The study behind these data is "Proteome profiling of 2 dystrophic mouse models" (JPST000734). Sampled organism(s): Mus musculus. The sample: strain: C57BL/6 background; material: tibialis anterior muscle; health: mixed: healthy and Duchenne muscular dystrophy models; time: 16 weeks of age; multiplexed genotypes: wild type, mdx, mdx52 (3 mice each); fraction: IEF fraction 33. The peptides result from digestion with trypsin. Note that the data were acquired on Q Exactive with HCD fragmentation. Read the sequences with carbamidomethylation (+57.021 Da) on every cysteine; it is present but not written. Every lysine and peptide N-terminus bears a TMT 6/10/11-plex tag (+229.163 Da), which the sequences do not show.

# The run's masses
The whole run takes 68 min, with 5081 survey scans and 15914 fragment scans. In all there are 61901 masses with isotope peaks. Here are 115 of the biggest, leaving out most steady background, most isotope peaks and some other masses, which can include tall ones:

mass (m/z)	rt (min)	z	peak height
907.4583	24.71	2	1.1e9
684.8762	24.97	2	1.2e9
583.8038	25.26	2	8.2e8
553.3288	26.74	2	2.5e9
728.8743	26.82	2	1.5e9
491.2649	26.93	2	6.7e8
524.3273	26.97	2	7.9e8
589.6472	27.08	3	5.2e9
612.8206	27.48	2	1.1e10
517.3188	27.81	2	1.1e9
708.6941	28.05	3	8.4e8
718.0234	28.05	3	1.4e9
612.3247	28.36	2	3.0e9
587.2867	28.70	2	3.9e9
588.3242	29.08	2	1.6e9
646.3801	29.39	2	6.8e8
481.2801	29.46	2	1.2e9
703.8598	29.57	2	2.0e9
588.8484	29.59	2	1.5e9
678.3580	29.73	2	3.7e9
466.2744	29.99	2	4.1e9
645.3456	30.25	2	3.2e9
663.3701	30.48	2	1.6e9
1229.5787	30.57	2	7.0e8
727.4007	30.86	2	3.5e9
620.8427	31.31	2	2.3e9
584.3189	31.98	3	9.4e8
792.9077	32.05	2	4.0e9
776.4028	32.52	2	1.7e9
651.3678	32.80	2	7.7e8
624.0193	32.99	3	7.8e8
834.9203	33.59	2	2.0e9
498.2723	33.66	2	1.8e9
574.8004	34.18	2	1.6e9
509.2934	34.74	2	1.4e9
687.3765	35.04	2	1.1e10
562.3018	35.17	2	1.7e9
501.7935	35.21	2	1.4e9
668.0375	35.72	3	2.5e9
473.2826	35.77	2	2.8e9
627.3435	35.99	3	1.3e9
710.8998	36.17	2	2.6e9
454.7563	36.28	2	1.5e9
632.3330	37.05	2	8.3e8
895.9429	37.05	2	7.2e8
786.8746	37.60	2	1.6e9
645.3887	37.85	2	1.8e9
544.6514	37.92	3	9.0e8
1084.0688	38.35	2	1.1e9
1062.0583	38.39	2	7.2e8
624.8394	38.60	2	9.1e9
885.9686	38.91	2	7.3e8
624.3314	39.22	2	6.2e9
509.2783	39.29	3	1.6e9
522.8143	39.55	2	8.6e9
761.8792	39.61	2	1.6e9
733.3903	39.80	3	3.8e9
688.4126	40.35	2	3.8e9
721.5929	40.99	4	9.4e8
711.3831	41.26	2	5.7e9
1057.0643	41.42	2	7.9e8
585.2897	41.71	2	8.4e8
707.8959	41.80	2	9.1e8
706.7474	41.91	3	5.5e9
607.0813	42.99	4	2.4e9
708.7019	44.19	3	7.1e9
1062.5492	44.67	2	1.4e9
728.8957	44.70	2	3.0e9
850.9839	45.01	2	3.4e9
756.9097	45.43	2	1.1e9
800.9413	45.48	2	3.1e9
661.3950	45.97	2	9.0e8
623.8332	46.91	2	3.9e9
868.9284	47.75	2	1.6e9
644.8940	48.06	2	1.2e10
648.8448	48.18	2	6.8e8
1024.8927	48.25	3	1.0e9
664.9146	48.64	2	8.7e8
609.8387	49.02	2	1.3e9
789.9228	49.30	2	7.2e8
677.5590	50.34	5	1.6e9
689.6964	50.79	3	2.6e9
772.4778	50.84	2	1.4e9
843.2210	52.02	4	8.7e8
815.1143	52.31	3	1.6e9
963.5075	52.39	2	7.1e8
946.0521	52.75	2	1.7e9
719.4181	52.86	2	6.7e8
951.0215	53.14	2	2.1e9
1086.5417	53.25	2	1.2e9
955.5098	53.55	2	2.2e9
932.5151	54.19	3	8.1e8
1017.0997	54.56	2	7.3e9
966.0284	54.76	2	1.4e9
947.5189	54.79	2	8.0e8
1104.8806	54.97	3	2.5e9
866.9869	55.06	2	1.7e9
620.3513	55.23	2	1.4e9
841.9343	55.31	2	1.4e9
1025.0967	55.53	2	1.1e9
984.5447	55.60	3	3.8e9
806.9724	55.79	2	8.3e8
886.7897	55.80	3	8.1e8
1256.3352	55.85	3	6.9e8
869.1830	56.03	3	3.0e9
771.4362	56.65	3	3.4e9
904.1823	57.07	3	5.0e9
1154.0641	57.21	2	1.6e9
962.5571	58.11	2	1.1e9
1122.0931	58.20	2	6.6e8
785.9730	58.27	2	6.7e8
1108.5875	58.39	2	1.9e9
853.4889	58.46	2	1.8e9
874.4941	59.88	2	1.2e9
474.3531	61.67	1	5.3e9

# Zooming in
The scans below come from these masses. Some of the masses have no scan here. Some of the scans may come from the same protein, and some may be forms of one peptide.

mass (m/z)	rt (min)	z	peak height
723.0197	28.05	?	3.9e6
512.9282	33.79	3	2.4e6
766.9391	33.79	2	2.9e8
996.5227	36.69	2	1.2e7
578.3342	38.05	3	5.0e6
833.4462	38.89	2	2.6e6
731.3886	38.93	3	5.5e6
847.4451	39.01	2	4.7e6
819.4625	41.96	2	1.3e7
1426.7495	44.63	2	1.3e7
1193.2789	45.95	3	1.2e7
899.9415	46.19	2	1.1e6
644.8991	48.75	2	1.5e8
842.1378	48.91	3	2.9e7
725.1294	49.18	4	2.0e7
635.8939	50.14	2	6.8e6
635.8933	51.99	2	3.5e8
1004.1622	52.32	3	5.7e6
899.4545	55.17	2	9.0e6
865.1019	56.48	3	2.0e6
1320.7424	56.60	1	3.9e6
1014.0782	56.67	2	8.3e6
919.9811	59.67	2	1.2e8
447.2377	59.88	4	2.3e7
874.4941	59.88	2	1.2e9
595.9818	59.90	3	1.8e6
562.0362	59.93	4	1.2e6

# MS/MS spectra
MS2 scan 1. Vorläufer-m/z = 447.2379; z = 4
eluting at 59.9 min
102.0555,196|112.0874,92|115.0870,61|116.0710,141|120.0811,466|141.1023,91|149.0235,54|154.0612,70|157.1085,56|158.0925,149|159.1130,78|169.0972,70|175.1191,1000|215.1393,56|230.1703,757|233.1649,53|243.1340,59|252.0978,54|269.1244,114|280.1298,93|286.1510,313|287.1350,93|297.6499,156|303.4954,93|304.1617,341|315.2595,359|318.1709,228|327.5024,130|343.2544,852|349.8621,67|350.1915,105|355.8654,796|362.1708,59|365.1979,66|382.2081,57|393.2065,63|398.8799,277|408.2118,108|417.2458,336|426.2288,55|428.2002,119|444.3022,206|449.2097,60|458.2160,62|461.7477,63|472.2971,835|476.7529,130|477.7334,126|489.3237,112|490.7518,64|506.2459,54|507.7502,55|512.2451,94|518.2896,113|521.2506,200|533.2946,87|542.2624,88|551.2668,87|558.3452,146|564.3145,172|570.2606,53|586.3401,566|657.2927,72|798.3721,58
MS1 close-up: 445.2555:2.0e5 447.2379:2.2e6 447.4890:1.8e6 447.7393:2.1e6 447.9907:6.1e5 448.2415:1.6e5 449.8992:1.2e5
What each peak is: 102.0555 -> immonium E, 112.0874 -> immonium R-NH3, 120.0811 -> immonium F, 157.1085 -> y1-H2O, 158.0925 -> y1-NH3, 175.1191 -> y1, 215.1393 -> LE-CO internal, 230.1703 -> cleaved tag, 243.1340 -> LE internal, 286.1510 -> y2-H2O, 287.1350 -> y2-NH3, 304.1617 -> y2, 315.2595 -> a1, 343.2544 -> b1, 417.2458 -> y3, 444.3022 -> a2, 449.2097 -> y7-H2O^2, 458.2160 -> y7^2, 472.2971 -> b2, 507.7502 -> y8^2, 542.2624 -> y9-H2O^2, 551.2668 -> y9^2, 558.3452 -> a3, 564.3145 -> y4, 586.3401 -> b3
Match: LENVSVALEFLER plus a calcium ion in place of two protons (+37.947 Da), site not determined
Reliability: 0.90
Source protein: Filamin-C (Flnc, Q8VHX6)

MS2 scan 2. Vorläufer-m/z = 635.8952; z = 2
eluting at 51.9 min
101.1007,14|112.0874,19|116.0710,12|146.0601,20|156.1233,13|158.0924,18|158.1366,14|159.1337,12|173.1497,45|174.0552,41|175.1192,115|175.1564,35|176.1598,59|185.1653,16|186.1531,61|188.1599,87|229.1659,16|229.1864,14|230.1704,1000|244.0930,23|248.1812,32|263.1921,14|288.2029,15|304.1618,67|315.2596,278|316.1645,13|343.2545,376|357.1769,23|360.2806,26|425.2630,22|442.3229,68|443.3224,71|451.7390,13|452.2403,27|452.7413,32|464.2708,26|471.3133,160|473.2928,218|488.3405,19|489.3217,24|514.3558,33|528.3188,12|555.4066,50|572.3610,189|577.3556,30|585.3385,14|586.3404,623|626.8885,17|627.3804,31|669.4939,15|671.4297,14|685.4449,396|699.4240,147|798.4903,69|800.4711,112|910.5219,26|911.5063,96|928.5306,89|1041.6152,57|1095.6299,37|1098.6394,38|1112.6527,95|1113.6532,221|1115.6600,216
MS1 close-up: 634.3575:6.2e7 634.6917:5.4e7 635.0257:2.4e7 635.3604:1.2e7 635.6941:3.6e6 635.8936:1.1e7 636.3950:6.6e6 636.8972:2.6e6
What each peak is: 230.1704 -> cleaved tag, 244.0930 -> QD internal, 315.2596 -> a1, 343.2545 -> b1, 357.1769 -> QDL internal, 443.3224 -> a2, 471.3133 -> b2, 473.2928 -> y2, 572.3610 -> y3, 586.3404 -> b3, 626.8885 -> p-H2O^2, 627.3804 -> p-NH3^2, 671.4297 -> a4, 685.4449 -> y4, 699.4240 -> b4, 798.4903 -> b5, 800.4711 -> y5, 910.5219 -> y6-H2O, 911.5063 -> y6-NH3, 928.5306 -> y6
Match: LQDLVD[-18.0106]K
Reliability: 0.90
Source protein: Myosin-4 (Myh4, Q5SX39) (or a close relative)

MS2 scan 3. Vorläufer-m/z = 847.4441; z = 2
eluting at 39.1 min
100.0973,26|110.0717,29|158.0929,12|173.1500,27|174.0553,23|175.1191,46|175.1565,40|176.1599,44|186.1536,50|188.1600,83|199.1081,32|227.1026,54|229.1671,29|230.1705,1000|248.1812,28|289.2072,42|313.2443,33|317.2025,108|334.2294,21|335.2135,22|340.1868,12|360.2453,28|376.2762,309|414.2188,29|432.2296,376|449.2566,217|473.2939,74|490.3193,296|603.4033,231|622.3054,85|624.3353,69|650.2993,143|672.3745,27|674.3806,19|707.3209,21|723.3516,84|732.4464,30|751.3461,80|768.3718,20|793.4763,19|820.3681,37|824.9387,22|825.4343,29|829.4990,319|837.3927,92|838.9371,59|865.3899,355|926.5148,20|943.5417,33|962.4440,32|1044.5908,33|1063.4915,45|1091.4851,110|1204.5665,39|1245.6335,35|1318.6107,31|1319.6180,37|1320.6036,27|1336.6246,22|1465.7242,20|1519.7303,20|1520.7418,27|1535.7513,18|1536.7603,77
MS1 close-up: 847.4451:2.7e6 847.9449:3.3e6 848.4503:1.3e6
What each peak is: 199.1081 -> PE-CO internal, 227.1026 -> PE internal, 230.1705 -> cleaved tag, 289.2072 -> a1, 317.2025 -> b1, 340.1868 -> PEI internal, 376.2762 -> y1, 414.2188 -> b2-H2O, 432.2296 -> b2, 473.2939 -> y2-NH3, 490.3193 -> y2, 603.4033 -> y3, 622.3054 -> a3, 650.2993 -> b3, 723.3516 -> a4, 732.4464 -> y4, 751.3461 -> b4, 829.4990 -> y5, 837.3927 -> a5, 838.9371 -> p-NH3^2, 865.3899 -> b5, 926.5148 -> y6-NH3, 943.5417 -> y6, 962.4440 -> b6, 1044.5908 -> y7, 1063.4915 -> a7, 1091.4851 -> b7, 1204.5665 -> b8, 1245.6335 -> y8-NH3, 1318.6107 -> b9, 1319.6180 -> b9 isotope
Match: SDW[+31.9898]TNPEINK
Reliability: 0.90
Source protein: ER membrane protein complex subunit 8 (Emc8, O70378)

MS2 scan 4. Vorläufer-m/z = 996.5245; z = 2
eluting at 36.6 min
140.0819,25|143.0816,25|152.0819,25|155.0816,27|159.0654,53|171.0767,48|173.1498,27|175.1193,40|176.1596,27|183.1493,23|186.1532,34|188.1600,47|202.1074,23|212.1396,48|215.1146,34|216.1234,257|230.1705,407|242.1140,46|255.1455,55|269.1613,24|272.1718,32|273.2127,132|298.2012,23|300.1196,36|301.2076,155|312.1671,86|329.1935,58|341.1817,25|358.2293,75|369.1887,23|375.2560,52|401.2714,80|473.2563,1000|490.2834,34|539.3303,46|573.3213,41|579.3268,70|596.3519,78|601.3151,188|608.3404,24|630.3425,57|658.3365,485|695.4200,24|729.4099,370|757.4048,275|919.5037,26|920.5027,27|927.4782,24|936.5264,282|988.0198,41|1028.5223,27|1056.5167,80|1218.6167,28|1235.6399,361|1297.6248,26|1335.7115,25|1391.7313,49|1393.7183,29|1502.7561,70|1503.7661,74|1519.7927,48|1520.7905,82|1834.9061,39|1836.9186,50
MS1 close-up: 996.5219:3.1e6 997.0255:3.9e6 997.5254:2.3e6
What each peak is: 143.0816 -> P[+15.9949]G-CO internal, 155.0816 -> GP internal, 171.0767 -> P[+15.9949]G internal, 175.1193 -> y1, 230.1705 -> cleaved tag, 242.1140 -> P[+15.9949]GA internal, 255.1455 -> y2-NH3, 272.1718 -> y2, 273.2127 -> a1, 300.1196 -> P[+15.9949]GE internal, 301.2076 -> b1, 312.1671 -> y3-NH3, 329.1935 -> y3, 341.1817 -> P[+15.9949]GAV internal, 358.2293 -> b2, 473.2563 -> b3, 539.3303 -> y5, 573.3213 -> a4, 579.3268 -> y6-NH3, 596.3519 -> y6, 601.3151 -> b4, 630.3425 -> a5, 658.3365 -> b5, 695.4200 -> y7, 729.4099 -> a6, 757.4048 -> b6, 919.5037 -> y10-NH3, 920.5027 -> y10-NH3 isotope, 927.4782 -> b8, 936.5264 -> y10, 1028.5223 -> a9, 1056.5167 -> b9, 1218.6167 -> y13-NH3, 1235.6399 -> y13, 1297.6248 -> b12, 1391.7313 -> y15, 1502.7561 -> y16-NH3, 1503.7661 -> y16-NH3 isotope, 1519.7927 -> y16, 1520.7905 -> y16 isotope
Match: AGDQGVP[+15.9949]GEP[+15.9949]GAVGPLGPR
Reliability: 0.75
Source protein: Collagen alpha-2(V) chain (Col5a2, Q3U962), if the peptide is right

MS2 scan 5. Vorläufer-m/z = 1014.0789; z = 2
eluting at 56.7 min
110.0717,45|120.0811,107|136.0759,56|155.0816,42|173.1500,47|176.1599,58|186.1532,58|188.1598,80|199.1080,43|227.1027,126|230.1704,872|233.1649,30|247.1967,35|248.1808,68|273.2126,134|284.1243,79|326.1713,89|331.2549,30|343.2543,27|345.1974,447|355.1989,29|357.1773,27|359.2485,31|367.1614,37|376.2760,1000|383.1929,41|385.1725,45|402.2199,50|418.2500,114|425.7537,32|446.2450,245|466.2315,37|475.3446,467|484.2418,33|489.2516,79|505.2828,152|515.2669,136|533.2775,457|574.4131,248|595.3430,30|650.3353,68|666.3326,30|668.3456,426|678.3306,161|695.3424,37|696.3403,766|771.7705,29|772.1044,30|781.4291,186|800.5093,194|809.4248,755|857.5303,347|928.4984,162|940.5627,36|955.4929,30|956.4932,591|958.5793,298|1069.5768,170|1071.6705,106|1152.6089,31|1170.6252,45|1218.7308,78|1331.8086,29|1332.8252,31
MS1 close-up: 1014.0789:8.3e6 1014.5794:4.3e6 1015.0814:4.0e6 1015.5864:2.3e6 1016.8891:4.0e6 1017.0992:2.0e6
What each peak is: 120.0811 -> immonium F, 136.0759 -> immonium Y, 155.0816 -> GP internal, 199.1080 -> PE-CO internal, 227.1027 -> PE internal, 230.1704 -> cleaved tag, 284.1243 -> GPE internal, 326.1713 -> PEV internal, 345.1974 -> b1, 359.2485 -> y1-NH3, 376.2760 -> y1, 383.1929 -> GPEV internal, 385.1725 -> TGPE internal, 418.2500 -> a2, 446.2450 -> b2, 475.3446 -> y2, 505.2828 -> a3, 515.2669 -> b3-H2O, 533.2775 -> b3, 574.4131 -> y3, 668.3456 -> a4, 678.3306 -> b4-H2O, 696.3403 -> b4, 781.4291 -> a5, 800.5093 -> y5, 809.4248 -> b5, 857.5303 -> y6, 928.4984 -> a6, 940.5627 -> y7-H2O, 956.4932 -> b6, 958.5793 -> y7, 1069.5768 -> b7, 1071.6705 -> y8, 1152.6089 -> b8-H2O, 1170.6252 -> b8, 1218.7308 -> y9, 1331.8086 -> y10
Match: DTSYLFITGPEVVK
Reliability: 0.99
Source protein: Propionyl-CoA carboxylase beta chain, mitochondrial (Pccb, Q99MN9)

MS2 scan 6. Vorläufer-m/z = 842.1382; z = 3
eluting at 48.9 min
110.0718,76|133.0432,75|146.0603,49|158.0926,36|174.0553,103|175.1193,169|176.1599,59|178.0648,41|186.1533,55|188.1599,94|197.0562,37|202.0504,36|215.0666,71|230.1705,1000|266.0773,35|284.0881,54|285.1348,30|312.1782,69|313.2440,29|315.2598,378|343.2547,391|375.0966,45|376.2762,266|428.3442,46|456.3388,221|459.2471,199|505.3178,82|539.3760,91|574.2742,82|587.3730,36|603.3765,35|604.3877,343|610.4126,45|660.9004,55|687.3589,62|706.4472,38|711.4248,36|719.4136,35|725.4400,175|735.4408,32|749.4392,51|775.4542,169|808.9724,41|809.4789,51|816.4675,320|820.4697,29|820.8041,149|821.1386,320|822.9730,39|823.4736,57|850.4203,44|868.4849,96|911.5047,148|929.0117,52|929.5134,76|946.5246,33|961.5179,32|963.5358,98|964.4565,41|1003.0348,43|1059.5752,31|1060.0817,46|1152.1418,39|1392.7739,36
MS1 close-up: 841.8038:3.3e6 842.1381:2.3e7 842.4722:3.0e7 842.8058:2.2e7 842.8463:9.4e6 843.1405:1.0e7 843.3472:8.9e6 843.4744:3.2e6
What each peak is: 230.1705 -> cleaved tag, 315.2598 -> a1, 343.2547 -> b1, 376.2762 -> y1, 428.3442 -> a2, 456.3388 -> b2, 505.3178 -> y2, 539.3760 -> b3-CH4SO, 587.3730 -> GATK internal, 603.3765 -> b3, 604.3877 -> y3, 610.4126 -> b4-CH4SO, 660.9004 -> y7^2, 711.4248 -> y8^2, 719.4136 -> y4, 725.4400 -> b5-CH4SO, 775.4542 -> y10^2, 816.4675 -> y5, 820.8041 -> p-CH4SO^3, 821.1386 -> p-CH4SO^3 isotope, 868.4849 -> y12^2, 911.5047 -> b7-CH4SO, 961.5179 -> y14^2, 963.5358 -> y6
Match: ILM[+15.9949]ADADGATKFPDVEK
Reliability: 0.99
Source protein: Dolichyl-phosphate beta-glucosyltransferase (Alg5, Q9DB25)

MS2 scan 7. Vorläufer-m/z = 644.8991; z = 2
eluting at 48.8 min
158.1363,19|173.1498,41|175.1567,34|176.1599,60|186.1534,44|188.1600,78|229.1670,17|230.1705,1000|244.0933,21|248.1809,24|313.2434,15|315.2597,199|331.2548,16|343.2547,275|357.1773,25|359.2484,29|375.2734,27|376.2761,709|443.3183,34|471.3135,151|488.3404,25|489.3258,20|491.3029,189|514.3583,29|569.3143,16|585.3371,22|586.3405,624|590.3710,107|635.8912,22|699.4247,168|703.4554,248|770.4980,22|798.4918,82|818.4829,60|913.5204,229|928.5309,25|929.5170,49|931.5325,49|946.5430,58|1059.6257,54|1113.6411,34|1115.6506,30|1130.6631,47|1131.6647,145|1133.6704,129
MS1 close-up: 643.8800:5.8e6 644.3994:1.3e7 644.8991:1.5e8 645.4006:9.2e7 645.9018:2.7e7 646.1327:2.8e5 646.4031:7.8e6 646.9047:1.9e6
Compared with scan 2, this peptide measures about 18.01 Da heavier. Recurring here: that scan's b1, b2, b3, b4 and b5. Moved by the same mass: scan 2's y2 to 491.3029, y3 to 590.3710, y4 to 703.4554, y5 to 818.4829, y6 to 946.5430.
What each peak is: 230.1705 -> cleaved tag, 244.0933 -> QD internal, 315.2597 -> a1, 343.2547 -> b1, 357.1773 -> QDL internal, 359.2484 -> y1-NH3, 376.2761 -> y1, 443.3183 -> a2, 471.3135 -> b2, 491.3029 -> y2, 569.3143 -> b3-NH3, 586.3405 -> b3, 590.3710 -> y3, 635.8912 -> p-H2O^2, 699.4247 -> b4, 703.4554 -> y4, 770.4980 -> a5, 798.4918 -> b5, 818.4829 -> y5, 913.5204 -> b6, 928.5309 -> y6-H2O, 929.5170 -> y6-NH3, 946.5430 -> y6
Match: LQDLVDK
Reliability: 0.99
Source protein: Myosin-4 (Myh4, Q5SX39) (or a close relative)

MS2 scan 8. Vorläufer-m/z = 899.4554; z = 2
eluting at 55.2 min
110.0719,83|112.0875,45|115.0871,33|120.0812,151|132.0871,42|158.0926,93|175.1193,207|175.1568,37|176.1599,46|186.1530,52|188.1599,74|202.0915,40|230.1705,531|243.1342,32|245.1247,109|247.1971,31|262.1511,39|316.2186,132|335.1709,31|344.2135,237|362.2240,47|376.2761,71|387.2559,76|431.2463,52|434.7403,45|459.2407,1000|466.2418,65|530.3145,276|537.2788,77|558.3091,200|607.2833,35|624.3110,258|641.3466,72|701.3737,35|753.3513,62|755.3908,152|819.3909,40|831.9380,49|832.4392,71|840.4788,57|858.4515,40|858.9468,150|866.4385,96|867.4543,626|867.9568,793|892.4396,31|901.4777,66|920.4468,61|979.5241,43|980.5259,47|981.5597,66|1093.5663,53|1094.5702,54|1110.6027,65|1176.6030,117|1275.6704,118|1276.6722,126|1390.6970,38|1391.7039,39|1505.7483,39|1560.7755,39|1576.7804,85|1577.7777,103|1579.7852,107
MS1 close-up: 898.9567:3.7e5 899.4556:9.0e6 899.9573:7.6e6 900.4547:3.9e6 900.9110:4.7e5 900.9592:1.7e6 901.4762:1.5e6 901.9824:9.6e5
What each peak is: 112.0875 -> immonium R-NH3, 120.0812 -> immonium F, 158.0926 -> y1-NH3, 175.1193 -> y1, 230.1705 -> cleaved tag, 243.1342 -> LE internal, 245.1247 -> y2-NH3, 262.1511 -> y2, 316.2186 -> a1, 344.2135 -> b1, 431.2463 -> a2, 459.2407 -> b2, 466.2418 -> y4, 530.3145 -> a3, 537.2788 -> y5, 558.3091 -> b3, 607.2833 -> y6-NH3, 624.3110 -> y6, 641.3466 -> b4-CH4SO, 753.3513 -> y7, 755.3908 -> b5-CH4SO, 819.3909 -> b5, 866.4385 -> y8, 867.4543 -> p-CH4SO^2, 867.9568 -> p-CH4SO^2 isotope, 979.5241 -> y9, 980.5259 -> y9 isotope, 981.5597 -> b7-CH4SO, 1093.5663 -> y10, 1094.5702 -> y10 isotope, 1110.6027 -> b8-CH4SO, 1176.6030 -> y11-CH4SO, 1275.6704 -> y12-CH4SO, 1276.6722 -> y12-CH4SO isotope, 1390.6970 -> y13-CH4SO, 1391.7039 -> y13-CH4SO isotope
Match: NDVM[+15.9949]NLLESAGFSR
Reliability: 0.99
Source protein: Structural maintenance of chromosomes protein 3 (Smc3, Q9CW03)

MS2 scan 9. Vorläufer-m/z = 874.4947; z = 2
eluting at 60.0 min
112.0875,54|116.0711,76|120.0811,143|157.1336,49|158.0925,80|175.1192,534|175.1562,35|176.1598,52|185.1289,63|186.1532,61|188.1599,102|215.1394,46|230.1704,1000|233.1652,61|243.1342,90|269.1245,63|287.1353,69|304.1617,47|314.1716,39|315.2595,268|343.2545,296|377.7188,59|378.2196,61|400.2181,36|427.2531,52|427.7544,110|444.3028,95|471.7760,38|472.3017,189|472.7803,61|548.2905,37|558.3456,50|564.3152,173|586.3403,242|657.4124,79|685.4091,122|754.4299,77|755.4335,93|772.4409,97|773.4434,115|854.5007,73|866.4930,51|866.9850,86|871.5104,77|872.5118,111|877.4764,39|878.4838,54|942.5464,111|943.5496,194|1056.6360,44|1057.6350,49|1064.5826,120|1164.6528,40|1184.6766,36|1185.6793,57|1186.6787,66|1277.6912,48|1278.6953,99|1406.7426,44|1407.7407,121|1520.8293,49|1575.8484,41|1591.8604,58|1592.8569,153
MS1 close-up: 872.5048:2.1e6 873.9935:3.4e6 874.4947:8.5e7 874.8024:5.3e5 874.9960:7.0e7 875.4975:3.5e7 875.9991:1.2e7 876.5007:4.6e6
Relative to scan 1, this peptide measures about 37.95 Da lighter. Shared peaks include that scan's b1, b2, b3, y1, y2 and y4.
What each peak is: 112.0875 -> immonium R-NH3, 120.0811 -> immonium F, 157.1336 -> AL-CO internal, 158.0925 -> y1-NH3, 175.1192 -> y1, 185.1289 -> AL internal, 215.1394 -> LE-CO internal, 230.1704 -> cleaved tag, 243.1342 -> LE internal, 287.1353 -> y2-NH3, 304.1617 -> y2, 314.1716 -> ALE internal, 315.2595 -> a1, 343.2545 -> b1, 400.2181 -> y3-NH3, 444.3028 -> a2, 472.3017 -> b2, 558.3456 -> a3, 564.3152 -> y4, 586.3403 -> b3, 657.4124 -> a4, 685.4091 -> b4, 754.4299 -> b5-H2O, 772.4409 -> b5, 871.5104 -> b6, 877.4764 -> y7, 942.5464 -> b7, 1184.6766 -> b9
Match: LENVSVALEFLER
Reliability: 0.99
Source protein: Filamin-C (Flnc, Q8VHX6)

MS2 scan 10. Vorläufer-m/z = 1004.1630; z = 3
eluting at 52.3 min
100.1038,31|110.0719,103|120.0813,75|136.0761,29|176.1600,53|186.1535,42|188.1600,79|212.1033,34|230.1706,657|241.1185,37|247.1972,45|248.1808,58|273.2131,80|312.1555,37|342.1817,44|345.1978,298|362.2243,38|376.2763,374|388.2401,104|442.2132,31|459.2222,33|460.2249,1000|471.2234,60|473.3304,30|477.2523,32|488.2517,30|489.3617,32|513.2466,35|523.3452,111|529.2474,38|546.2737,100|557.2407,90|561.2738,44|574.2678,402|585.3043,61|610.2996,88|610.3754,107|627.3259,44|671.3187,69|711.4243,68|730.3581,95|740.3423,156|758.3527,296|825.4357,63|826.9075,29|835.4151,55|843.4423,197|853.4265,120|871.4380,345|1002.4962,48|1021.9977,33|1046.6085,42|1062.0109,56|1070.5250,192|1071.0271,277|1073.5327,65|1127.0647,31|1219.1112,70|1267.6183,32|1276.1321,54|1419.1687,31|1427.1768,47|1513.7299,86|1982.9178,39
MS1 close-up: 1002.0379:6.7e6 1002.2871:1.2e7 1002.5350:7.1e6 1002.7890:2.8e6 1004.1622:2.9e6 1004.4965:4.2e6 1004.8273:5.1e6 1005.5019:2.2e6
What each peak is: 120.0813 -> immonium F, 212.1033 -> NP internal, 230.1706 -> cleaved tag, 241.1185 -> PE[+14.0157] internal, 312.1555 -> PE[+14.0157]A internal, 342.1817 -> PPF internal, 345.1978 -> b1, 376.2763 -> y1, 442.2132 -> b2-H2O, 460.2249 -> b2, 471.2234 -> PPFE internal, 523.3452 -> y2, 546.2737 -> a3, 557.2407 -> b3-NH3, 574.2678 -> b3, 610.3754 -> y3, 627.3259 -> PPFER internal, 671.3187 -> b4, 711.4243 -> y4, 730.3581 -> a5, 740.3423 -> b5-H2O, 758.3527 -> b5, 826.9075 -> y12-NH3^2, 835.4151 -> y12^2, 843.4423 -> a6, 853.4265 -> b6-H2O, 871.4380 -> b6, 1002.4962 -> y6, 1021.9977 -> y15^2, 1062.0109 -> b17-NH3^2, 1070.5250 -> b17^2, 1071.0271 -> b17^2 isotope, 1073.5327 -> y7, 1127.0647 -> y17^2, 1219.1112 -> y19^2, 1267.6183 -> y20-NH3^2, 1276.1321 -> y20^2, 1513.7299 -> y11
Match: DDNPSLPPFERPE[+14.0157]AEAMCTSFK
Reliability: 0.45
Not ruled out: DDNPSLPPFERPEAE[+14.0157]AMCTSFK (prob. 0.40)
Source protein: Albumin (Alb, P07724)

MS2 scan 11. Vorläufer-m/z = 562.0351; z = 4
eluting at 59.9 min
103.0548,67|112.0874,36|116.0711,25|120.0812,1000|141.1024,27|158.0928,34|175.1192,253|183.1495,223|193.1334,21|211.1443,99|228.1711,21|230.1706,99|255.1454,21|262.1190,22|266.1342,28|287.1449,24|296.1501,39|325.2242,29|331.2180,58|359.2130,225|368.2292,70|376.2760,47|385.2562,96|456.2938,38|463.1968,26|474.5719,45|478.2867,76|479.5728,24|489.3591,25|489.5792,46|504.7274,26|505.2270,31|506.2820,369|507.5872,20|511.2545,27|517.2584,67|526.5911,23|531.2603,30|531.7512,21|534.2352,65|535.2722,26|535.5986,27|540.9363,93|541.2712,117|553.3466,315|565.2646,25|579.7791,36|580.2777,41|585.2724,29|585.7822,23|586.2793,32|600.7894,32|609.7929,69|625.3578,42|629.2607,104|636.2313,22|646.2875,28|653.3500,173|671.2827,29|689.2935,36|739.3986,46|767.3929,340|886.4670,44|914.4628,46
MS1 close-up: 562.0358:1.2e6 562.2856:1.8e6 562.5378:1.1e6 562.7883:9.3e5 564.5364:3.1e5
What each peak is: 112.0874 -> immonium R-NH3, 120.0812 -> immonium F, 158.0928 -> y1-NH3, 175.1192 -> y1, 183.1495 -> LP-CO internal, 193.1334 -> y3^2, 211.1443 -> LP internal, 230.1706 -> cleaved tag, 262.1190 -> FN internal, 331.2180 -> a1, 359.2130 -> b1, 368.2292 -> y3-NH3, 385.2562 -> y3, 456.2938 -> y4, 478.2867 -> a2, 504.7274 -> y9^2, 505.2270 -> y9^2 isotope, 506.2820 -> b2, 553.3466 -> y5, 600.7894 -> y11-H2O^2, 609.7929 -> y11^2, 625.3578 -> a3, 653.3500 -> b3, 689.2935 -> y6-NH3, 739.3986 -> a4, 767.3929 -> b4, 886.4670 -> a5, 914.4628 -> b5
Match: EFFNFLPLSSQDPAPIR + a calcium ion in place of two protons (+37.947 Da) (site open)
Reliability: 0.90
Source protein: Propionyl-CoA carboxylase beta chain, mitochondrial (Pccb, Q99MN9)

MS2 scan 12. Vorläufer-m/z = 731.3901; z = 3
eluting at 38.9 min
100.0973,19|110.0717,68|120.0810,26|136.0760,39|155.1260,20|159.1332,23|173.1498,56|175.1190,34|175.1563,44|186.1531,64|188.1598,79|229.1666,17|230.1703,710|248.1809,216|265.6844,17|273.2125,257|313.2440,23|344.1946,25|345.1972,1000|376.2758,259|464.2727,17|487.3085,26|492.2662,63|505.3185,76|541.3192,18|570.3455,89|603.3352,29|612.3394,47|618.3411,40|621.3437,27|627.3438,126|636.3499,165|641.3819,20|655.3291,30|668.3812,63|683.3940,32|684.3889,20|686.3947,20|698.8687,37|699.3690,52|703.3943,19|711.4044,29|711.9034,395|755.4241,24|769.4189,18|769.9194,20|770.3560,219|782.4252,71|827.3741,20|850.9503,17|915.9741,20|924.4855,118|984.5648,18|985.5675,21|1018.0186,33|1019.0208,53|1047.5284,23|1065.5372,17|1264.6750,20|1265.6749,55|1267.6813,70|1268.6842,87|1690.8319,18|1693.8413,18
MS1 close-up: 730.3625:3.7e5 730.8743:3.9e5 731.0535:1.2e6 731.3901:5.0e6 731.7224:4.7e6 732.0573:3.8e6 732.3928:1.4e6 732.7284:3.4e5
What each peak is: 120.0810 -> immonium F, 136.0760 -> immonium Y, 230.1703 -> cleaved tag, 345.1972 -> b1, 376.2758 -> y1, 464.2727 -> a2, 487.3085 -> y2-H2O, 492.2662 -> b2, 505.3185 -> y2, 570.3455 -> y5^2, 641.3819 -> GPEK internal, 655.3291 -> b3, 668.3812 -> y3, 683.3940 -> y7^2, 703.3943 -> y8-NH3^2, 711.9034 -> y8^2, 769.4189 -> y9^2, 769.9194 -> y9^2 isotope, 770.3560 -> b4, 782.4252 -> y4, 827.3741 -> b5, 850.9503 -> y10^2, 915.9741 -> y11-NH3^2, 924.4855 -> y11^2
Match: N[+0.9840]FYDGPEKNYEK
Reliability: 0.99
Source protein: NADH dehydrogenase [ubiquinone] 1 beta subcomplex subunit 5, mitochondrial (Ndufb5, Q9CQH3)

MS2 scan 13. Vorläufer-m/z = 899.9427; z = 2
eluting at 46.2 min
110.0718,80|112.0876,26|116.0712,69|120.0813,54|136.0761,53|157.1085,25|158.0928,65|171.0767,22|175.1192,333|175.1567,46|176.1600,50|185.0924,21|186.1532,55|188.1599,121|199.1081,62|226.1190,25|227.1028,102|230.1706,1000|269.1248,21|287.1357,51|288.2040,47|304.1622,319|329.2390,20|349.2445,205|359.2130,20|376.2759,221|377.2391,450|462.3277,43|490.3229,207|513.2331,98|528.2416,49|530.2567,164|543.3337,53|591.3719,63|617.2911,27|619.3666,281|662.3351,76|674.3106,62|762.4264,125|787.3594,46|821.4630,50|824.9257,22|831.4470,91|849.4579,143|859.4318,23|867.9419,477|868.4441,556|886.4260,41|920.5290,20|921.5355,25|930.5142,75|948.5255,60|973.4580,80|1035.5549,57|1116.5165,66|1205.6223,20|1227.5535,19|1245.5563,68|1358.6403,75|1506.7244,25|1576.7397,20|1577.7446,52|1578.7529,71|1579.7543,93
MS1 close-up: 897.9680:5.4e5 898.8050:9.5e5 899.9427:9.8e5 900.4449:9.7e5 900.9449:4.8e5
What each peak is: 112.0876 -> immonium R-NH3, 120.0813 -> immonium F, 157.1085 -> y1-H2O, 158.0928 -> y1-NH3, 175.1192 -> y1, 185.0924 -> SP internal, 199.1081 -> PE-CO internal, 227.1028 -> PE internal, 230.1706 -> cleaved tag, 287.1357 -> y2-NH3, 304.1622 -> y2, 349.2445 -> a1, 377.2391 -> b1, 462.3277 -> a2, 490.3229 -> b2, 513.2331 -> y4-NH3, 530.2567 -> y4, 591.3719 -> a3, 617.2911 -> y5, 619.3666 -> b3, 762.4264 -> b4, 787.3594 -> y7-CH4SO, 821.4630 -> a5, 831.4470 -> b5-H2O, 849.4579 -> b5, 867.9419 -> p-CH4SO^2, 868.4441 -> p-CH4SO^2 isotope, 886.4260 -> y8-CH4SO, 920.5290 -> a6, 930.5142 -> b6-H2O, 948.5255 -> b6, 973.4580 -> y9-CH4SO, 1035.5549 -> b7, 1116.5165 -> y10-CH4SO, 1205.6223 -> b9-CH4SO, 1245.5563 -> y11-CH4SO, 1358.6403 -> y12-CH4SO
Match: FLEE[+14.0157]SVSM[+15.9949]SPEER
Reliability: 0.90
Source protein: Ubiquitin carboxyl-terminal hydrolase isozyme L3 (Uchl3, Q9JKB1) (or a close relative)

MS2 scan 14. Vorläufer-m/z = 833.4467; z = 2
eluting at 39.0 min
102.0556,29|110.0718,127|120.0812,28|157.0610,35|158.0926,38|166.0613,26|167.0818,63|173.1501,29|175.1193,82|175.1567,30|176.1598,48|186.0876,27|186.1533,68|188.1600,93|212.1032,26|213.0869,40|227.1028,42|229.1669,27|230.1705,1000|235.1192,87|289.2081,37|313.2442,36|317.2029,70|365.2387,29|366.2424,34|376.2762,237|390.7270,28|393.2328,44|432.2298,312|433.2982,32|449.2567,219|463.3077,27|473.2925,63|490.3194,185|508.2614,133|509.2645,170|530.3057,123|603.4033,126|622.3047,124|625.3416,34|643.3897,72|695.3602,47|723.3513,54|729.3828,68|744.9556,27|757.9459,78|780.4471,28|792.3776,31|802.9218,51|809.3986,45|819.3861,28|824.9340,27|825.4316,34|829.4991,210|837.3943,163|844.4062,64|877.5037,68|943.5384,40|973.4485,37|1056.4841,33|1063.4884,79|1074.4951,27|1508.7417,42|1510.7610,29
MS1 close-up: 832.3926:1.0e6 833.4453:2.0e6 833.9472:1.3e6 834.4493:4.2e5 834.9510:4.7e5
Against scan 3, the neutral mass is about 27.99 Da lighter. Shared peaks include that scan's b1, b2, y1, y2, y3, y5 and y6. Moved by the same mass: scan 3's b3 to 622.3047, b4 to 723.3513, b5 to 837.3943, b7 to 1063.4884.
What each peak is: 102.0556 -> immonium E, 230.1705 -> cleaved tag, 289.2081 -> a1, 317.2029 -> b1, 376.2762 -> y1, 432.2298 -> b2, 473.2925 -> y2-NH3, 490.3194 -> y2, 603.4033 -> y3, 622.3047 -> b3, 695.3602 -> a4, 723.3513 -> b4, 809.3986 -> a5, 819.3861 -> b5-H2O, 824.9340 -> p-NH3^2, 825.4316 -> p-NH3^2 isotope, 829.4991 -> y5, 837.3943 -> b5, 943.5384 -> y6, 1063.4884 -> b7
Match: SDW[+3.9949]TNPEINK
Reliability: 0.90
Source protein: ER membrane protein complex subunit 8 (Emc8, O70378)

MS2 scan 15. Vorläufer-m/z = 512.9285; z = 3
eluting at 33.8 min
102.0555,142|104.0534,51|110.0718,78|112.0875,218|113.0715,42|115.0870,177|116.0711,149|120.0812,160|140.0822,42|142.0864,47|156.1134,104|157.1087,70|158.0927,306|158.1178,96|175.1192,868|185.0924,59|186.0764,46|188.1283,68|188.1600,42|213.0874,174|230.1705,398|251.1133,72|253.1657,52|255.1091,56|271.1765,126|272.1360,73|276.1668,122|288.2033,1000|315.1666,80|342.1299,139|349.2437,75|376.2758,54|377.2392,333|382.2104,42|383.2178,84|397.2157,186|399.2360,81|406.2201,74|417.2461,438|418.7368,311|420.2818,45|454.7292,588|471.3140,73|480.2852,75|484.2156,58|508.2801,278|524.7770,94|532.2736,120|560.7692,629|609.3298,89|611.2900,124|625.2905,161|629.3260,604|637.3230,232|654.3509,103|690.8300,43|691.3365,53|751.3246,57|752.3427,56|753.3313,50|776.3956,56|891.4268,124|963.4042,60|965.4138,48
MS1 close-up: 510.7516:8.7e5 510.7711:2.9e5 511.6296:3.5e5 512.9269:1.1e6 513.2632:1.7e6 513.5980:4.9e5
What each peak is: 102.0555 -> immonium E, 104.0534 -> immonium M, 112.0875 -> immonium R-NH3, 120.0812 -> immonium F, 157.1087 -> y1-H2O, 158.0927 -> y1-NH3, 175.1192 -> y1, 185.0924 -> DP-CO internal, 213.0874 -> DP internal, 230.1705 -> cleaved tag, 271.1765 -> y2-NH3, 272.1360 -> RD internal, 288.2033 -> y2, 315.1666 -> y5^2, 342.1299 -> PDE internal, 349.2437 -> a1, 377.2392 -> b1, 397.2157 -> b4^2, 399.2360 -> y3-H2O, 417.2461 -> y3, 454.7292 -> b5^2, 480.2852 -> a2, 484.2156 -> RDPD internal, 508.2801 -> b2, 532.2736 -> y4, 560.7692 -> b7^2, 609.3298 -> a3, 625.2905 -> b8^2, 629.3260 -> y5, 637.3230 -> b3, 776.3956 -> b4-NH3, 891.4268 -> b5-NH3
Match: FMERDPDELR
Reliability: 0.99
Source protein: Ubiquitin carboxyl-terminal hydrolase isozyme L3 (Uchl3, Q9JKB1) (or a close relative)

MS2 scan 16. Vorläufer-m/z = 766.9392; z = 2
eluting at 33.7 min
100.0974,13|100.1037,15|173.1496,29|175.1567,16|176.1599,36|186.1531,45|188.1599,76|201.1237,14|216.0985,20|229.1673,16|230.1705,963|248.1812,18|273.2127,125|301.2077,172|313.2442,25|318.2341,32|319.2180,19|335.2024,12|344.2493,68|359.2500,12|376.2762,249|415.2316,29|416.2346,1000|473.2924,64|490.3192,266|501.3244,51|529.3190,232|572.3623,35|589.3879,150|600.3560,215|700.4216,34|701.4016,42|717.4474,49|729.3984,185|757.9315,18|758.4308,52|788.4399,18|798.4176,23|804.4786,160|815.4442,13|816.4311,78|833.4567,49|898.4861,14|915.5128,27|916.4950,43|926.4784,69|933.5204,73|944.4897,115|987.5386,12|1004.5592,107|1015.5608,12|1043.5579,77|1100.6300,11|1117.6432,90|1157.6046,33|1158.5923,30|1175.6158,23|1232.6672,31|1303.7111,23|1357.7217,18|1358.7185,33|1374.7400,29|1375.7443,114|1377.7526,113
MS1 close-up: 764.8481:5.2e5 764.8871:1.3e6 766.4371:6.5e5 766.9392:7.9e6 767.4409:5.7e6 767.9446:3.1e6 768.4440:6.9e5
What each peak is: 216.0985 -> SQ internal, 230.1705 -> cleaved tag, 273.2127 -> a1, 301.2077 -> b1, 359.2500 -> y1-NH3, 376.2762 -> y1, 416.2346 -> b2, 473.2924 -> y2-NH3, 490.3192 -> y2, 501.3244 -> a3, 529.3190 -> b3, 572.3623 -> y3-NH3, 589.3879 -> y3, 600.3560 -> b4, 700.4216 -> y4-NH3, 701.4016 -> a5, 717.4474 -> y4, 729.3984 -> b5, 757.9315 -> p-H2O^2, 758.4308 -> p-NH3^2, 788.4399 -> a6, 798.4176 -> b6-H2O, 804.4786 -> y5, 816.4311 -> b6, 915.5128 -> y6-H2O, 916.4950 -> y6-NH3, 926.4784 -> b7-H2O, 933.5204 -> y6, 944.4897 -> b7, 987.5386 -> y7-NH3, 1004.5592 -> y7, 1015.5608 -> a8, 1043.5579 -> b8, 1117.6432 -> y8, 1157.6046 -> b9, 1232.6672 -> y9
Match: ADIAESQVNK
Reliability: 0.99
Source protein: Myosin-4 (Myh4, Q5SX39) (or a close relative)

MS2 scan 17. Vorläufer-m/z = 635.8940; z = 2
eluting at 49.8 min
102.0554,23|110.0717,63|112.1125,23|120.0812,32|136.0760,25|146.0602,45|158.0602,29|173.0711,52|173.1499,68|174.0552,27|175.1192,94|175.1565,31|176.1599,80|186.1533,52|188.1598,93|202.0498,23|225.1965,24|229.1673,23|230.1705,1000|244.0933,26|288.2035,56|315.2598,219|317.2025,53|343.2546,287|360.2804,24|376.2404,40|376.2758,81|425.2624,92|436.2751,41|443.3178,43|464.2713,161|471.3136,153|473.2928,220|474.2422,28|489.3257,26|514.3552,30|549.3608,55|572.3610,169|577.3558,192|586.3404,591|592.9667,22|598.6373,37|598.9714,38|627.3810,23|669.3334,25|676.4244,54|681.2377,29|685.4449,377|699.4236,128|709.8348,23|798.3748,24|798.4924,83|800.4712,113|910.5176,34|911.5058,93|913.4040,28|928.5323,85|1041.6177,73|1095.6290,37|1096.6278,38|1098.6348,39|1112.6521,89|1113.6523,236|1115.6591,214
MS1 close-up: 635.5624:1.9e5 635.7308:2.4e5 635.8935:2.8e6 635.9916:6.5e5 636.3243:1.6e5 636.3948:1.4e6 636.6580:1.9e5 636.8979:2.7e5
The same precursor as scan 2, but 2 min earlier. Shared peaks include that scan's b3, b4, b5, y2, y3, y4, y5 and y6.
What each peak is: 230.1705 -> cleaved tag, 244.0933 -> QD internal, 315.2598 -> a1, 343.2546 -> b1, 376.2758 -> y1, 443.3178 -> a2, 471.3136 -> b2, 473.2928 -> y2, 572.3610 -> y3, 586.3404 -> b3, 627.3810 -> p-NH3^2, 685.4449 -> y4, 699.4236 -> b4, 798.4924 -> b5, 800.4712 -> y5, 910.5176 -> y6-H2O, 911.5058 -> y6-NH3, 928.5323 -> y6
Match: LQDLVD[-18.0106]K
Reliability: 0.90
Source protein: Myosin-4 (Myh4, Q5SX39) (or a close relative)

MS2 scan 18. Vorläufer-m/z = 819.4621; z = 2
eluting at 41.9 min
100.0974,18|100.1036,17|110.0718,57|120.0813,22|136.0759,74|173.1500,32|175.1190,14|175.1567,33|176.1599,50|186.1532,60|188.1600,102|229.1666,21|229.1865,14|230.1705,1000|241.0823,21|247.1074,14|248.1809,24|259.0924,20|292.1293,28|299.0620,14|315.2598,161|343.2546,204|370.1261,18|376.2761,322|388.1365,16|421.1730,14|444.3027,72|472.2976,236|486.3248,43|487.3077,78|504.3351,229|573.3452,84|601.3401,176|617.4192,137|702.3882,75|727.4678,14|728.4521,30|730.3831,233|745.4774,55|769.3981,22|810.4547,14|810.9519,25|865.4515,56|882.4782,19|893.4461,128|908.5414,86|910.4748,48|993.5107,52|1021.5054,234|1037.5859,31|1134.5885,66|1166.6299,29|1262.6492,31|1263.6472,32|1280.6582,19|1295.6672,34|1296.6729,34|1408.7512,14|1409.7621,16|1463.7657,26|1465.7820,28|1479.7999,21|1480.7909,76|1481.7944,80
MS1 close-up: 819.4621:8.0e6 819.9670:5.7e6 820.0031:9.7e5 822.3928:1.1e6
What each peak is: 136.0759 -> immonium Y, 230.1705 -> cleaved tag, 241.0823 -> EE-H2O internal, 259.0924 -> EE internal, 292.1293 -> YQ internal, 315.2598 -> a1, 343.2546 -> b1, 370.1261 -> EEE-H2O internal, 376.2761 -> y1, 388.1365 -> EEE internal, 421.1730 -> EYQ internal, 444.3027 -> a2, 472.2976 -> b2, 486.3248 -> y2-H2O, 487.3077 -> y2-NH3, 504.3351 -> y2, 573.3452 -> a3, 601.3401 -> b3, 617.4192 -> y3, 702.3882 -> a4, 727.4678 -> y4-H2O, 728.4521 -> y4-NH3, 730.3831 -> b4, 745.4774 -> y4, 810.4547 -> p-H2O^2, 810.9519 -> p-NH3^2, 865.4515 -> a5, 893.4461 -> b5, 908.5414 -> y5, 993.5107 -> a6, 1021.5054 -> b6, 1037.5859 -> y6, 1134.5885 -> b7, 1166.6299 -> y7, 1262.6492 -> b8, 1263.6472 -> b8 isotope, 1295.6672 -> y8, 1296.6729 -> y8 isotope
Match: LEEEYQIQK
Reliability: 0.99
Source protein: ATP synthase mitochondrial F1 complex assembly factor 2 (Atpaf2, Q91YY4)

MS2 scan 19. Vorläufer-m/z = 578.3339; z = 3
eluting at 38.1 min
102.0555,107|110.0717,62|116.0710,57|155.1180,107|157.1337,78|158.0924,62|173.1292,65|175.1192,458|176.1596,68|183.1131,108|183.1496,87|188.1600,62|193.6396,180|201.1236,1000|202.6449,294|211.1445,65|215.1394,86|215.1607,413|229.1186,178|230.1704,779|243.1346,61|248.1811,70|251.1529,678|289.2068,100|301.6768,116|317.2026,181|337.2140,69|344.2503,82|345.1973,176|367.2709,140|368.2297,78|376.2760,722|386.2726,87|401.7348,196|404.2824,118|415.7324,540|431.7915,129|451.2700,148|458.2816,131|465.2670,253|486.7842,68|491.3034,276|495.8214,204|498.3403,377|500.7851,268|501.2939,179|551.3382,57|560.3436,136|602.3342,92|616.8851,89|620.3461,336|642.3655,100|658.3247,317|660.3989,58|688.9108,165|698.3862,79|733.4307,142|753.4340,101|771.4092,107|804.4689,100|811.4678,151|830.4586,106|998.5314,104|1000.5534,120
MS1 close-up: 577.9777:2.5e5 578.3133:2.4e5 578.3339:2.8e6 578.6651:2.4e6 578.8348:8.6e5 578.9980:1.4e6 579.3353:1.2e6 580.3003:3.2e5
What each peak is: 102.0555 -> immonium E, 193.6396 -> b1^2, 230.1704 -> cleaved tag, 251.1529 -> b2^2, 301.6768 -> b3^2, 376.2760 -> y1, 386.2726 -> b1, 415.7324 -> b5^2, 465.2670 -> b6^2, 491.3034 -> y2, 500.7851 -> b7^2, 501.2939 -> b2, 602.3342 -> y3-H2O, 620.3461 -> y3, 733.4307 -> y4, 804.4689 -> y5, 830.4586 -> b5
Match: RDTVEVALEDK
Reliability: 0.99
Source protein: Filamin-C (Flnc, Q8VHX6)

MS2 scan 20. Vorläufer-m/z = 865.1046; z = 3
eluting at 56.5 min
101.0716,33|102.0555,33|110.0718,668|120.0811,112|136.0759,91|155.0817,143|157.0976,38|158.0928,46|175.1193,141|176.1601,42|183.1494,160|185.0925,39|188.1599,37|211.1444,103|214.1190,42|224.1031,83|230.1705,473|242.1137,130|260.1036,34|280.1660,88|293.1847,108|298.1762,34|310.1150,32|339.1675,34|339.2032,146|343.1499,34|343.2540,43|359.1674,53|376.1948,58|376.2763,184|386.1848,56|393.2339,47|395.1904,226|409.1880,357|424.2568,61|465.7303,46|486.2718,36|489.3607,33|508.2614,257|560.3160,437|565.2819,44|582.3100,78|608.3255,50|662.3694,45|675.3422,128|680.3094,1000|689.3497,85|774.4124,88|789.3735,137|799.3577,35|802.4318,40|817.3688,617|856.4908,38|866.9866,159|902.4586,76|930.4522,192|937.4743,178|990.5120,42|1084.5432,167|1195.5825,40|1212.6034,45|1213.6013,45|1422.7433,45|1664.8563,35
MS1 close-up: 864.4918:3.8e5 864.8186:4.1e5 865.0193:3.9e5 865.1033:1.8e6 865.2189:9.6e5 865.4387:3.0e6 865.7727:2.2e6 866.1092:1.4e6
What each peak is: 101.0716 -> immonium Q, 110.0718 -> immonium H, 120.0811 -> immonium F, 136.0759 -> immonium Y, 155.0817 -> PG internal, 157.0976 -> SP-CO internal, 158.0928 -> y1-NH3, 175.1193 -> y1, 183.1494 -> IP-CO internal, 185.0925 -> SP internal, 211.1444 -> IP internal, 224.1031 -> PGS-H2O internal, 230.1705 -> cleaved tag, 242.1137 -> PGS internal, 280.1660 -> SPL-H2O internal, 298.1762 -> SPL internal, 310.1150 -> GN[+0.9840]H internal, 339.1675 -> PGSP internal, 339.2032 -> PLQ internal, 359.1674 -> y3-NH3, 376.1948 -> y3, 393.2339 -> b1, 409.1880 -> b5^2, 465.7303 -> b6^2, 486.2718 -> PLQF internal, 508.2614 -> b2, 560.3160 -> y5, 565.2819 -> b3, 675.3422 -> y6, 680.3094 -> b4, 774.4124 -> y7, 789.3735 -> a5, 799.3577 -> b5-H2O, 817.3688 -> b5, 902.4586 -> a6, 930.4522 -> b6, 937.4743 -> y8, 1195.5825 -> y10-NH3, 1212.6034 -> y10, 1213.6013 -> y10 isotope, 1422.7433 -> y12
Match: YDGN[+0.9840]HIPGSPLQFYVDAINSR
Reliability: 0.99
Source protein: Filamin-C (Flnc, Q8VHX6)

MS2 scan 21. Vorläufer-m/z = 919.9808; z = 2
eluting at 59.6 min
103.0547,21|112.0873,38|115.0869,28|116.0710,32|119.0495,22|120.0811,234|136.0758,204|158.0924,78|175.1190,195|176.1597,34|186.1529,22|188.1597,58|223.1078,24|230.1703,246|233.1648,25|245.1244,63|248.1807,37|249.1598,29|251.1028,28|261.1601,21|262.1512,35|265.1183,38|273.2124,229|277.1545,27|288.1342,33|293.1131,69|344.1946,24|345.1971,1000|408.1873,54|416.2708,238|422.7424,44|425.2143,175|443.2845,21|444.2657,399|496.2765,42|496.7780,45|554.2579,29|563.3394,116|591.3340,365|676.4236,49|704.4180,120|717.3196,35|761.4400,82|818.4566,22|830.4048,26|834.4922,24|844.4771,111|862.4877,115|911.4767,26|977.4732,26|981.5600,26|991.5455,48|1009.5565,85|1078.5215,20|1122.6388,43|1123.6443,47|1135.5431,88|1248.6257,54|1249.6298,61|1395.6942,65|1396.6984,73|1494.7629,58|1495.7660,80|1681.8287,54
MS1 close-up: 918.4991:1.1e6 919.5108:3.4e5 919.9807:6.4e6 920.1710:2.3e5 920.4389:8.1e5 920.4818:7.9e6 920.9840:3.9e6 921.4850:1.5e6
What each peak is: 112.0873 -> immonium R-NH3, 120.0811 -> immonium F, 136.0758 -> immonium Y, 158.0924 -> y1-NH3, 175.1190 -> y1, 223.1078 -> YS-CO internal, 230.1703 -> cleaved tag, 233.1648 -> FL-CO internal, 245.1244 -> y2-NH3, 249.1598 -> LY-CO internal, 251.1028 -> YS internal, 261.1601 -> FL internal, 262.1512 -> y2, 265.1183 -> YE-CO internal, 277.1545 -> LY internal, 293.1131 -> YE internal, 345.1971 -> b1, 408.1873 -> y3-NH3, 416.2708 -> a2, 425.2143 -> y3, 444.2657 -> b2, 554.2579 -> y4, 563.3394 -> a3, 591.3340 -> b3, 676.4236 -> a4, 704.4180 -> b4, 717.3196 -> y5, 761.4400 -> b5, 830.4048 -> y6, 834.4922 -> a6, 844.4771 -> b6-H2O, 862.4877 -> b6, 977.4732 -> y7, 981.5600 -> a7, 991.5455 -> b7-H2O, 1009.5565 -> b7, 1078.5215 -> y8, 1122.6388 -> b8, 1123.6443 -> b8 isotope, 1135.5431 -> y9, 1248.6257 -> y10, 1249.6298 -> y10 isotope, 1395.6942 -> y11, 1396.6984 -> y11 isotope, 1494.7629 -> y12, 1495.7660 -> y12 isotope
Match: DVFLGTFLYEYSR
Reliability: 0.99
Source protein: Albumin (Alb, P07724)

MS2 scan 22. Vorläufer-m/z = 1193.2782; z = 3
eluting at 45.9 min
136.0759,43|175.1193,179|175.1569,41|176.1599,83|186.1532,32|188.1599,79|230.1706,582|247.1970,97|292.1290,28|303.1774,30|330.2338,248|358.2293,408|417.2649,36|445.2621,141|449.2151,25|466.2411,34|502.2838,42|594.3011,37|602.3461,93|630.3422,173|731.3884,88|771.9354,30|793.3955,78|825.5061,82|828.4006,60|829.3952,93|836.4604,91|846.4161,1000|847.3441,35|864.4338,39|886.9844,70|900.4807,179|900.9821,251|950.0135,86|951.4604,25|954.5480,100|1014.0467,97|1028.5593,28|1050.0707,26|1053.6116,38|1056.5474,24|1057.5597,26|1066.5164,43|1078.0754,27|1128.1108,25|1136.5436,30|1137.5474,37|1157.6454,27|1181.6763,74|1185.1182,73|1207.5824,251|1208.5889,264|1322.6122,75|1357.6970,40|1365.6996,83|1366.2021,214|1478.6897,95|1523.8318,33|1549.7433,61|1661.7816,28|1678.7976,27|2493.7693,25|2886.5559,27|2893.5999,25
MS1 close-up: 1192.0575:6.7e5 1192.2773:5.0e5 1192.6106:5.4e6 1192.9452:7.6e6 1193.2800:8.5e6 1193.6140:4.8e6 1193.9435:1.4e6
What each peak is: 136.0759 -> immonium Y, 175.1193 -> y1, 230.1706 -> cleaved tag, 292.1290 -> QY internal, 303.1774 -> y2, 330.2338 -> a1, 358.2293 -> b1, 417.2649 -> a2, 445.2621 -> b2, 449.2151 -> y3-NH3, 466.2411 -> y3, 502.2838 -> b3, 594.3011 -> y4, 602.3461 -> a4, 630.3422 -> b4, 731.3884 -> b5, 793.3955 -> y6, 825.5061 -> PLQKE internal, 828.4006 -> b6-H2O, 829.3952 -> b6-NH3, 846.4161 -> b6, 864.4338 -> y7, 900.4807 -> b12^2, 900.9821 -> b12^2 isotope, 950.0135 -> b13^2, 951.4604 -> y8, 954.5480 -> PLQKEE internal, 1014.0467 -> b14^2, 1028.5593 -> a8, 1056.5474 -> b8, 1057.5597 -> b8 isotope, 1078.0754 -> b16^2, 1136.5436 -> y10, 1137.5474 -> y10 isotope, 1185.1182 -> b18^2, 1207.5824 -> y11, 1208.5889 -> y11 isotope, 1322.6122 -> y12, 1365.6996 -> y23^2, 1366.2021 -> y23^2 isotope, 1478.6897 -> y14, 1549.7433 -> y15
Match: QSGQTDPLQKEEVQAGVDAANSAAQQYQR isolated at M+2
Reliability: 0.99
Source protein: Ras GTPase-activating-like protein IQGAP1 (Iqgap1, Q9JKF1)

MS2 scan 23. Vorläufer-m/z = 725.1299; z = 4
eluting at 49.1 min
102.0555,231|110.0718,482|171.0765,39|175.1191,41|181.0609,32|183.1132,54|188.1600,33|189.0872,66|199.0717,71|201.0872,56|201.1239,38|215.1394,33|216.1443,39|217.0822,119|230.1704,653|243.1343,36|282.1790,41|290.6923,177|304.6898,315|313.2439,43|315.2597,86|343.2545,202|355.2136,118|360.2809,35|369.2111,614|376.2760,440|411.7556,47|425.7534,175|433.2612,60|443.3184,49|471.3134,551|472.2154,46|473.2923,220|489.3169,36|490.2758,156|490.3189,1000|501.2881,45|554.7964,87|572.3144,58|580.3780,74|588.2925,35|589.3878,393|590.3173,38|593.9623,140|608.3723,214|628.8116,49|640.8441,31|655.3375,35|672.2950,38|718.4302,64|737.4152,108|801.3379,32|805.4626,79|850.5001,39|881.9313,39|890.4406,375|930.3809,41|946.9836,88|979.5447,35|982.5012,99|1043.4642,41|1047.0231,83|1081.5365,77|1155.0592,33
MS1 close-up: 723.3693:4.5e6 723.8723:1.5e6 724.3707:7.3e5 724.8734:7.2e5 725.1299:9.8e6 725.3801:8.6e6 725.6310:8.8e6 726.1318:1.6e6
What each peak is: 102.0555 -> immonium E, 110.0718 -> immonium H, 189.0872 -> ES-CO internal, 199.0717 -> ES-H2O internal, 201.0872 -> EA internal, 215.1394 -> EL-CO internal, 217.0822 -> ES internal, 230.1704 -> cleaved tag, 243.1343 -> EL internal, 304.6898 -> b3^2, 315.2597 -> a1, 343.2545 -> b1, 369.2111 -> b4^2, 376.2760 -> y1, 425.7534 -> b5^2, 443.3184 -> a2, 471.3134 -> b2, 472.2154 -> ERAD internal, 473.2923 -> y2-NH3, 490.2758 -> b6^2, 490.3189 -> y2, 554.7964 -> b7^2, 580.3780 -> a3, 589.3878 -> y3, 590.3173 -> b8^2, 593.9623 -> b13^3, 608.3723 -> b3, 655.3375 -> b15^3, 718.4302 -> y4, 737.4152 -> b4, 805.4626 -> y5, 850.5001 -> b5, 881.9313 -> b13-NH3^2, 890.4406 -> b13^2, 946.9836 -> b14^2, 979.5447 -> b6, 982.5012 -> b15^2, 1047.0231 -> b16^2, 1081.5365 -> b17-H2O^2, 1155.0592 -> b18^2
Match: IQHELEEAEERADIAESQ[+0.9840]VNK
Reliability: 0.50
Not ruled out: LQHELEEAEERADIAESQ[+0.9840]VNK (prob. 0.50)
Source protein: Myosin-4 (Myh4, Q5SX39) (or a close relative)

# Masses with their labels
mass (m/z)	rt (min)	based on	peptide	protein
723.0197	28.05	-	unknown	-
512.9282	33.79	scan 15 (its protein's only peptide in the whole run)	FMERDPDELR	Uchl3 (or a close relative) (rests on one peptide)
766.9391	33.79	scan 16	ADIAESQVNK	Myh4 (or a close relative)
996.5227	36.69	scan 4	AGDQGVP[+15.9949]GEP[+15.9949]GAVGPLGPR (uncertain)	Col5a2, if the peptide is right
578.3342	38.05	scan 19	RDTVEVALEDK	Flnc
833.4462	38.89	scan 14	SDW[+3.9949]TNPEINK	Emc8
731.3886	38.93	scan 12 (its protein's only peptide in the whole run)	N[+0.9840]FYDGPEKNYEK	Ndufb5 (rests on one peptide)
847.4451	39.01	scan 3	SDW[+31.9898]TNPEINK	Emc8
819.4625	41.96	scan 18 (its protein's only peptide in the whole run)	LEEEYQIQK	Atpaf2 (rests on one peptide)
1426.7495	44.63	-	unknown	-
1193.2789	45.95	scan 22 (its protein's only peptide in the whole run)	QSGQTDPLQKEEVQAGVDAANSAAQQYQR isolated at M+2	Iqgap1 (rests on one peptide)
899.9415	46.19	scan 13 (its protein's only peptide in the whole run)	FLEE[+14.0157]SVSM[+15.9949]SPEER	Uchl3 (or a close relative) (rests on one peptide)
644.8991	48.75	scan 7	LQDLVDK	Myh4 (or a close relative)
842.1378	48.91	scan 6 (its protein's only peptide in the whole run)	ILM[+15.9949]ADADGATKFPDVEK	Alg5 (rests on one peptide)
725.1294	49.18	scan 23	IQHELEEAEERADIAESQ[+0.9840]VNK (I or L uncertain)	Myh4 (or a close relative)
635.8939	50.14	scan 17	LQDLVD[-18.0106]K	Myh4 (or a close relative)
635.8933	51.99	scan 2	LQDLVD[-18.0106]K	Myh4 (or a close relative)
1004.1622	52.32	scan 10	DDNPSLPPFERPE[+14.0157]AEAMCTSFK (site uncertain)	Alb
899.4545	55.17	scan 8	NDVM[+15.9949]NLLESAGFSR	Smc3
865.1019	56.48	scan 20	YDGN[+0.9840]HIPGSPLQFYVDAINSR	Flnc
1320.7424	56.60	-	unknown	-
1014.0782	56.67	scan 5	DTSYLFITGPEVVK	Pccb
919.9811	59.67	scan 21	DVFLGTFLYEYSR	Alb
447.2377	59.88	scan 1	LENVSVALEFLER, carrying a calcium ion in place of two protons (+37.947 Da) at an undetermined site	Flnc
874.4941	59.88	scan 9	LENVSVALEFLER	Flnc
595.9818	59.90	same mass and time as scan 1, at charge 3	LENVSVALEFLER plus a calcium ion in place of two protons (+37.947 Da), site not determined	Flnc
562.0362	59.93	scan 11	EFFNFLPLSSQDPAPIR with a calcium ion in place of two protons (+37.947 Da); the site is not settled	Pccb

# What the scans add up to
- Scans 1, 9, 19 and 20: 3 peptides of Filamin-C (Flnc, Q8VHX6). These scans cover residues 98-110, 422-432 and 1841-1861 of its 2726 residues.
- Scans 2, 7, 16, 17 and 23: 3 peptides of Myosin-4 (Myh4, Q5SX39). These scans cover residues 1868-1874 and 1903-1923 of its 1939 residues. Each could also come from a close relative.
- Scans 5 and 11: 2 peptides of Propionyl-CoA carboxylase beta chain, mitochondrial (Pccb, Q99MN9). These scans cover residues 221-234 and 275-291 of its 541 residues.
- Scans 10 and 21: 2 peptides of Albumin (Alb, P07724). These scans cover residues 131-152 and 348-360 of its 608 residues.
- Scans 13 and 15: 2 peptides of Ubiquitin carboxyl-terminal hydrolase isozyme L3 (Uchl3, Q9JKB1). These scans cover residues 122-134 and 212-221 of its 230 residues. Each could also come from a close relative.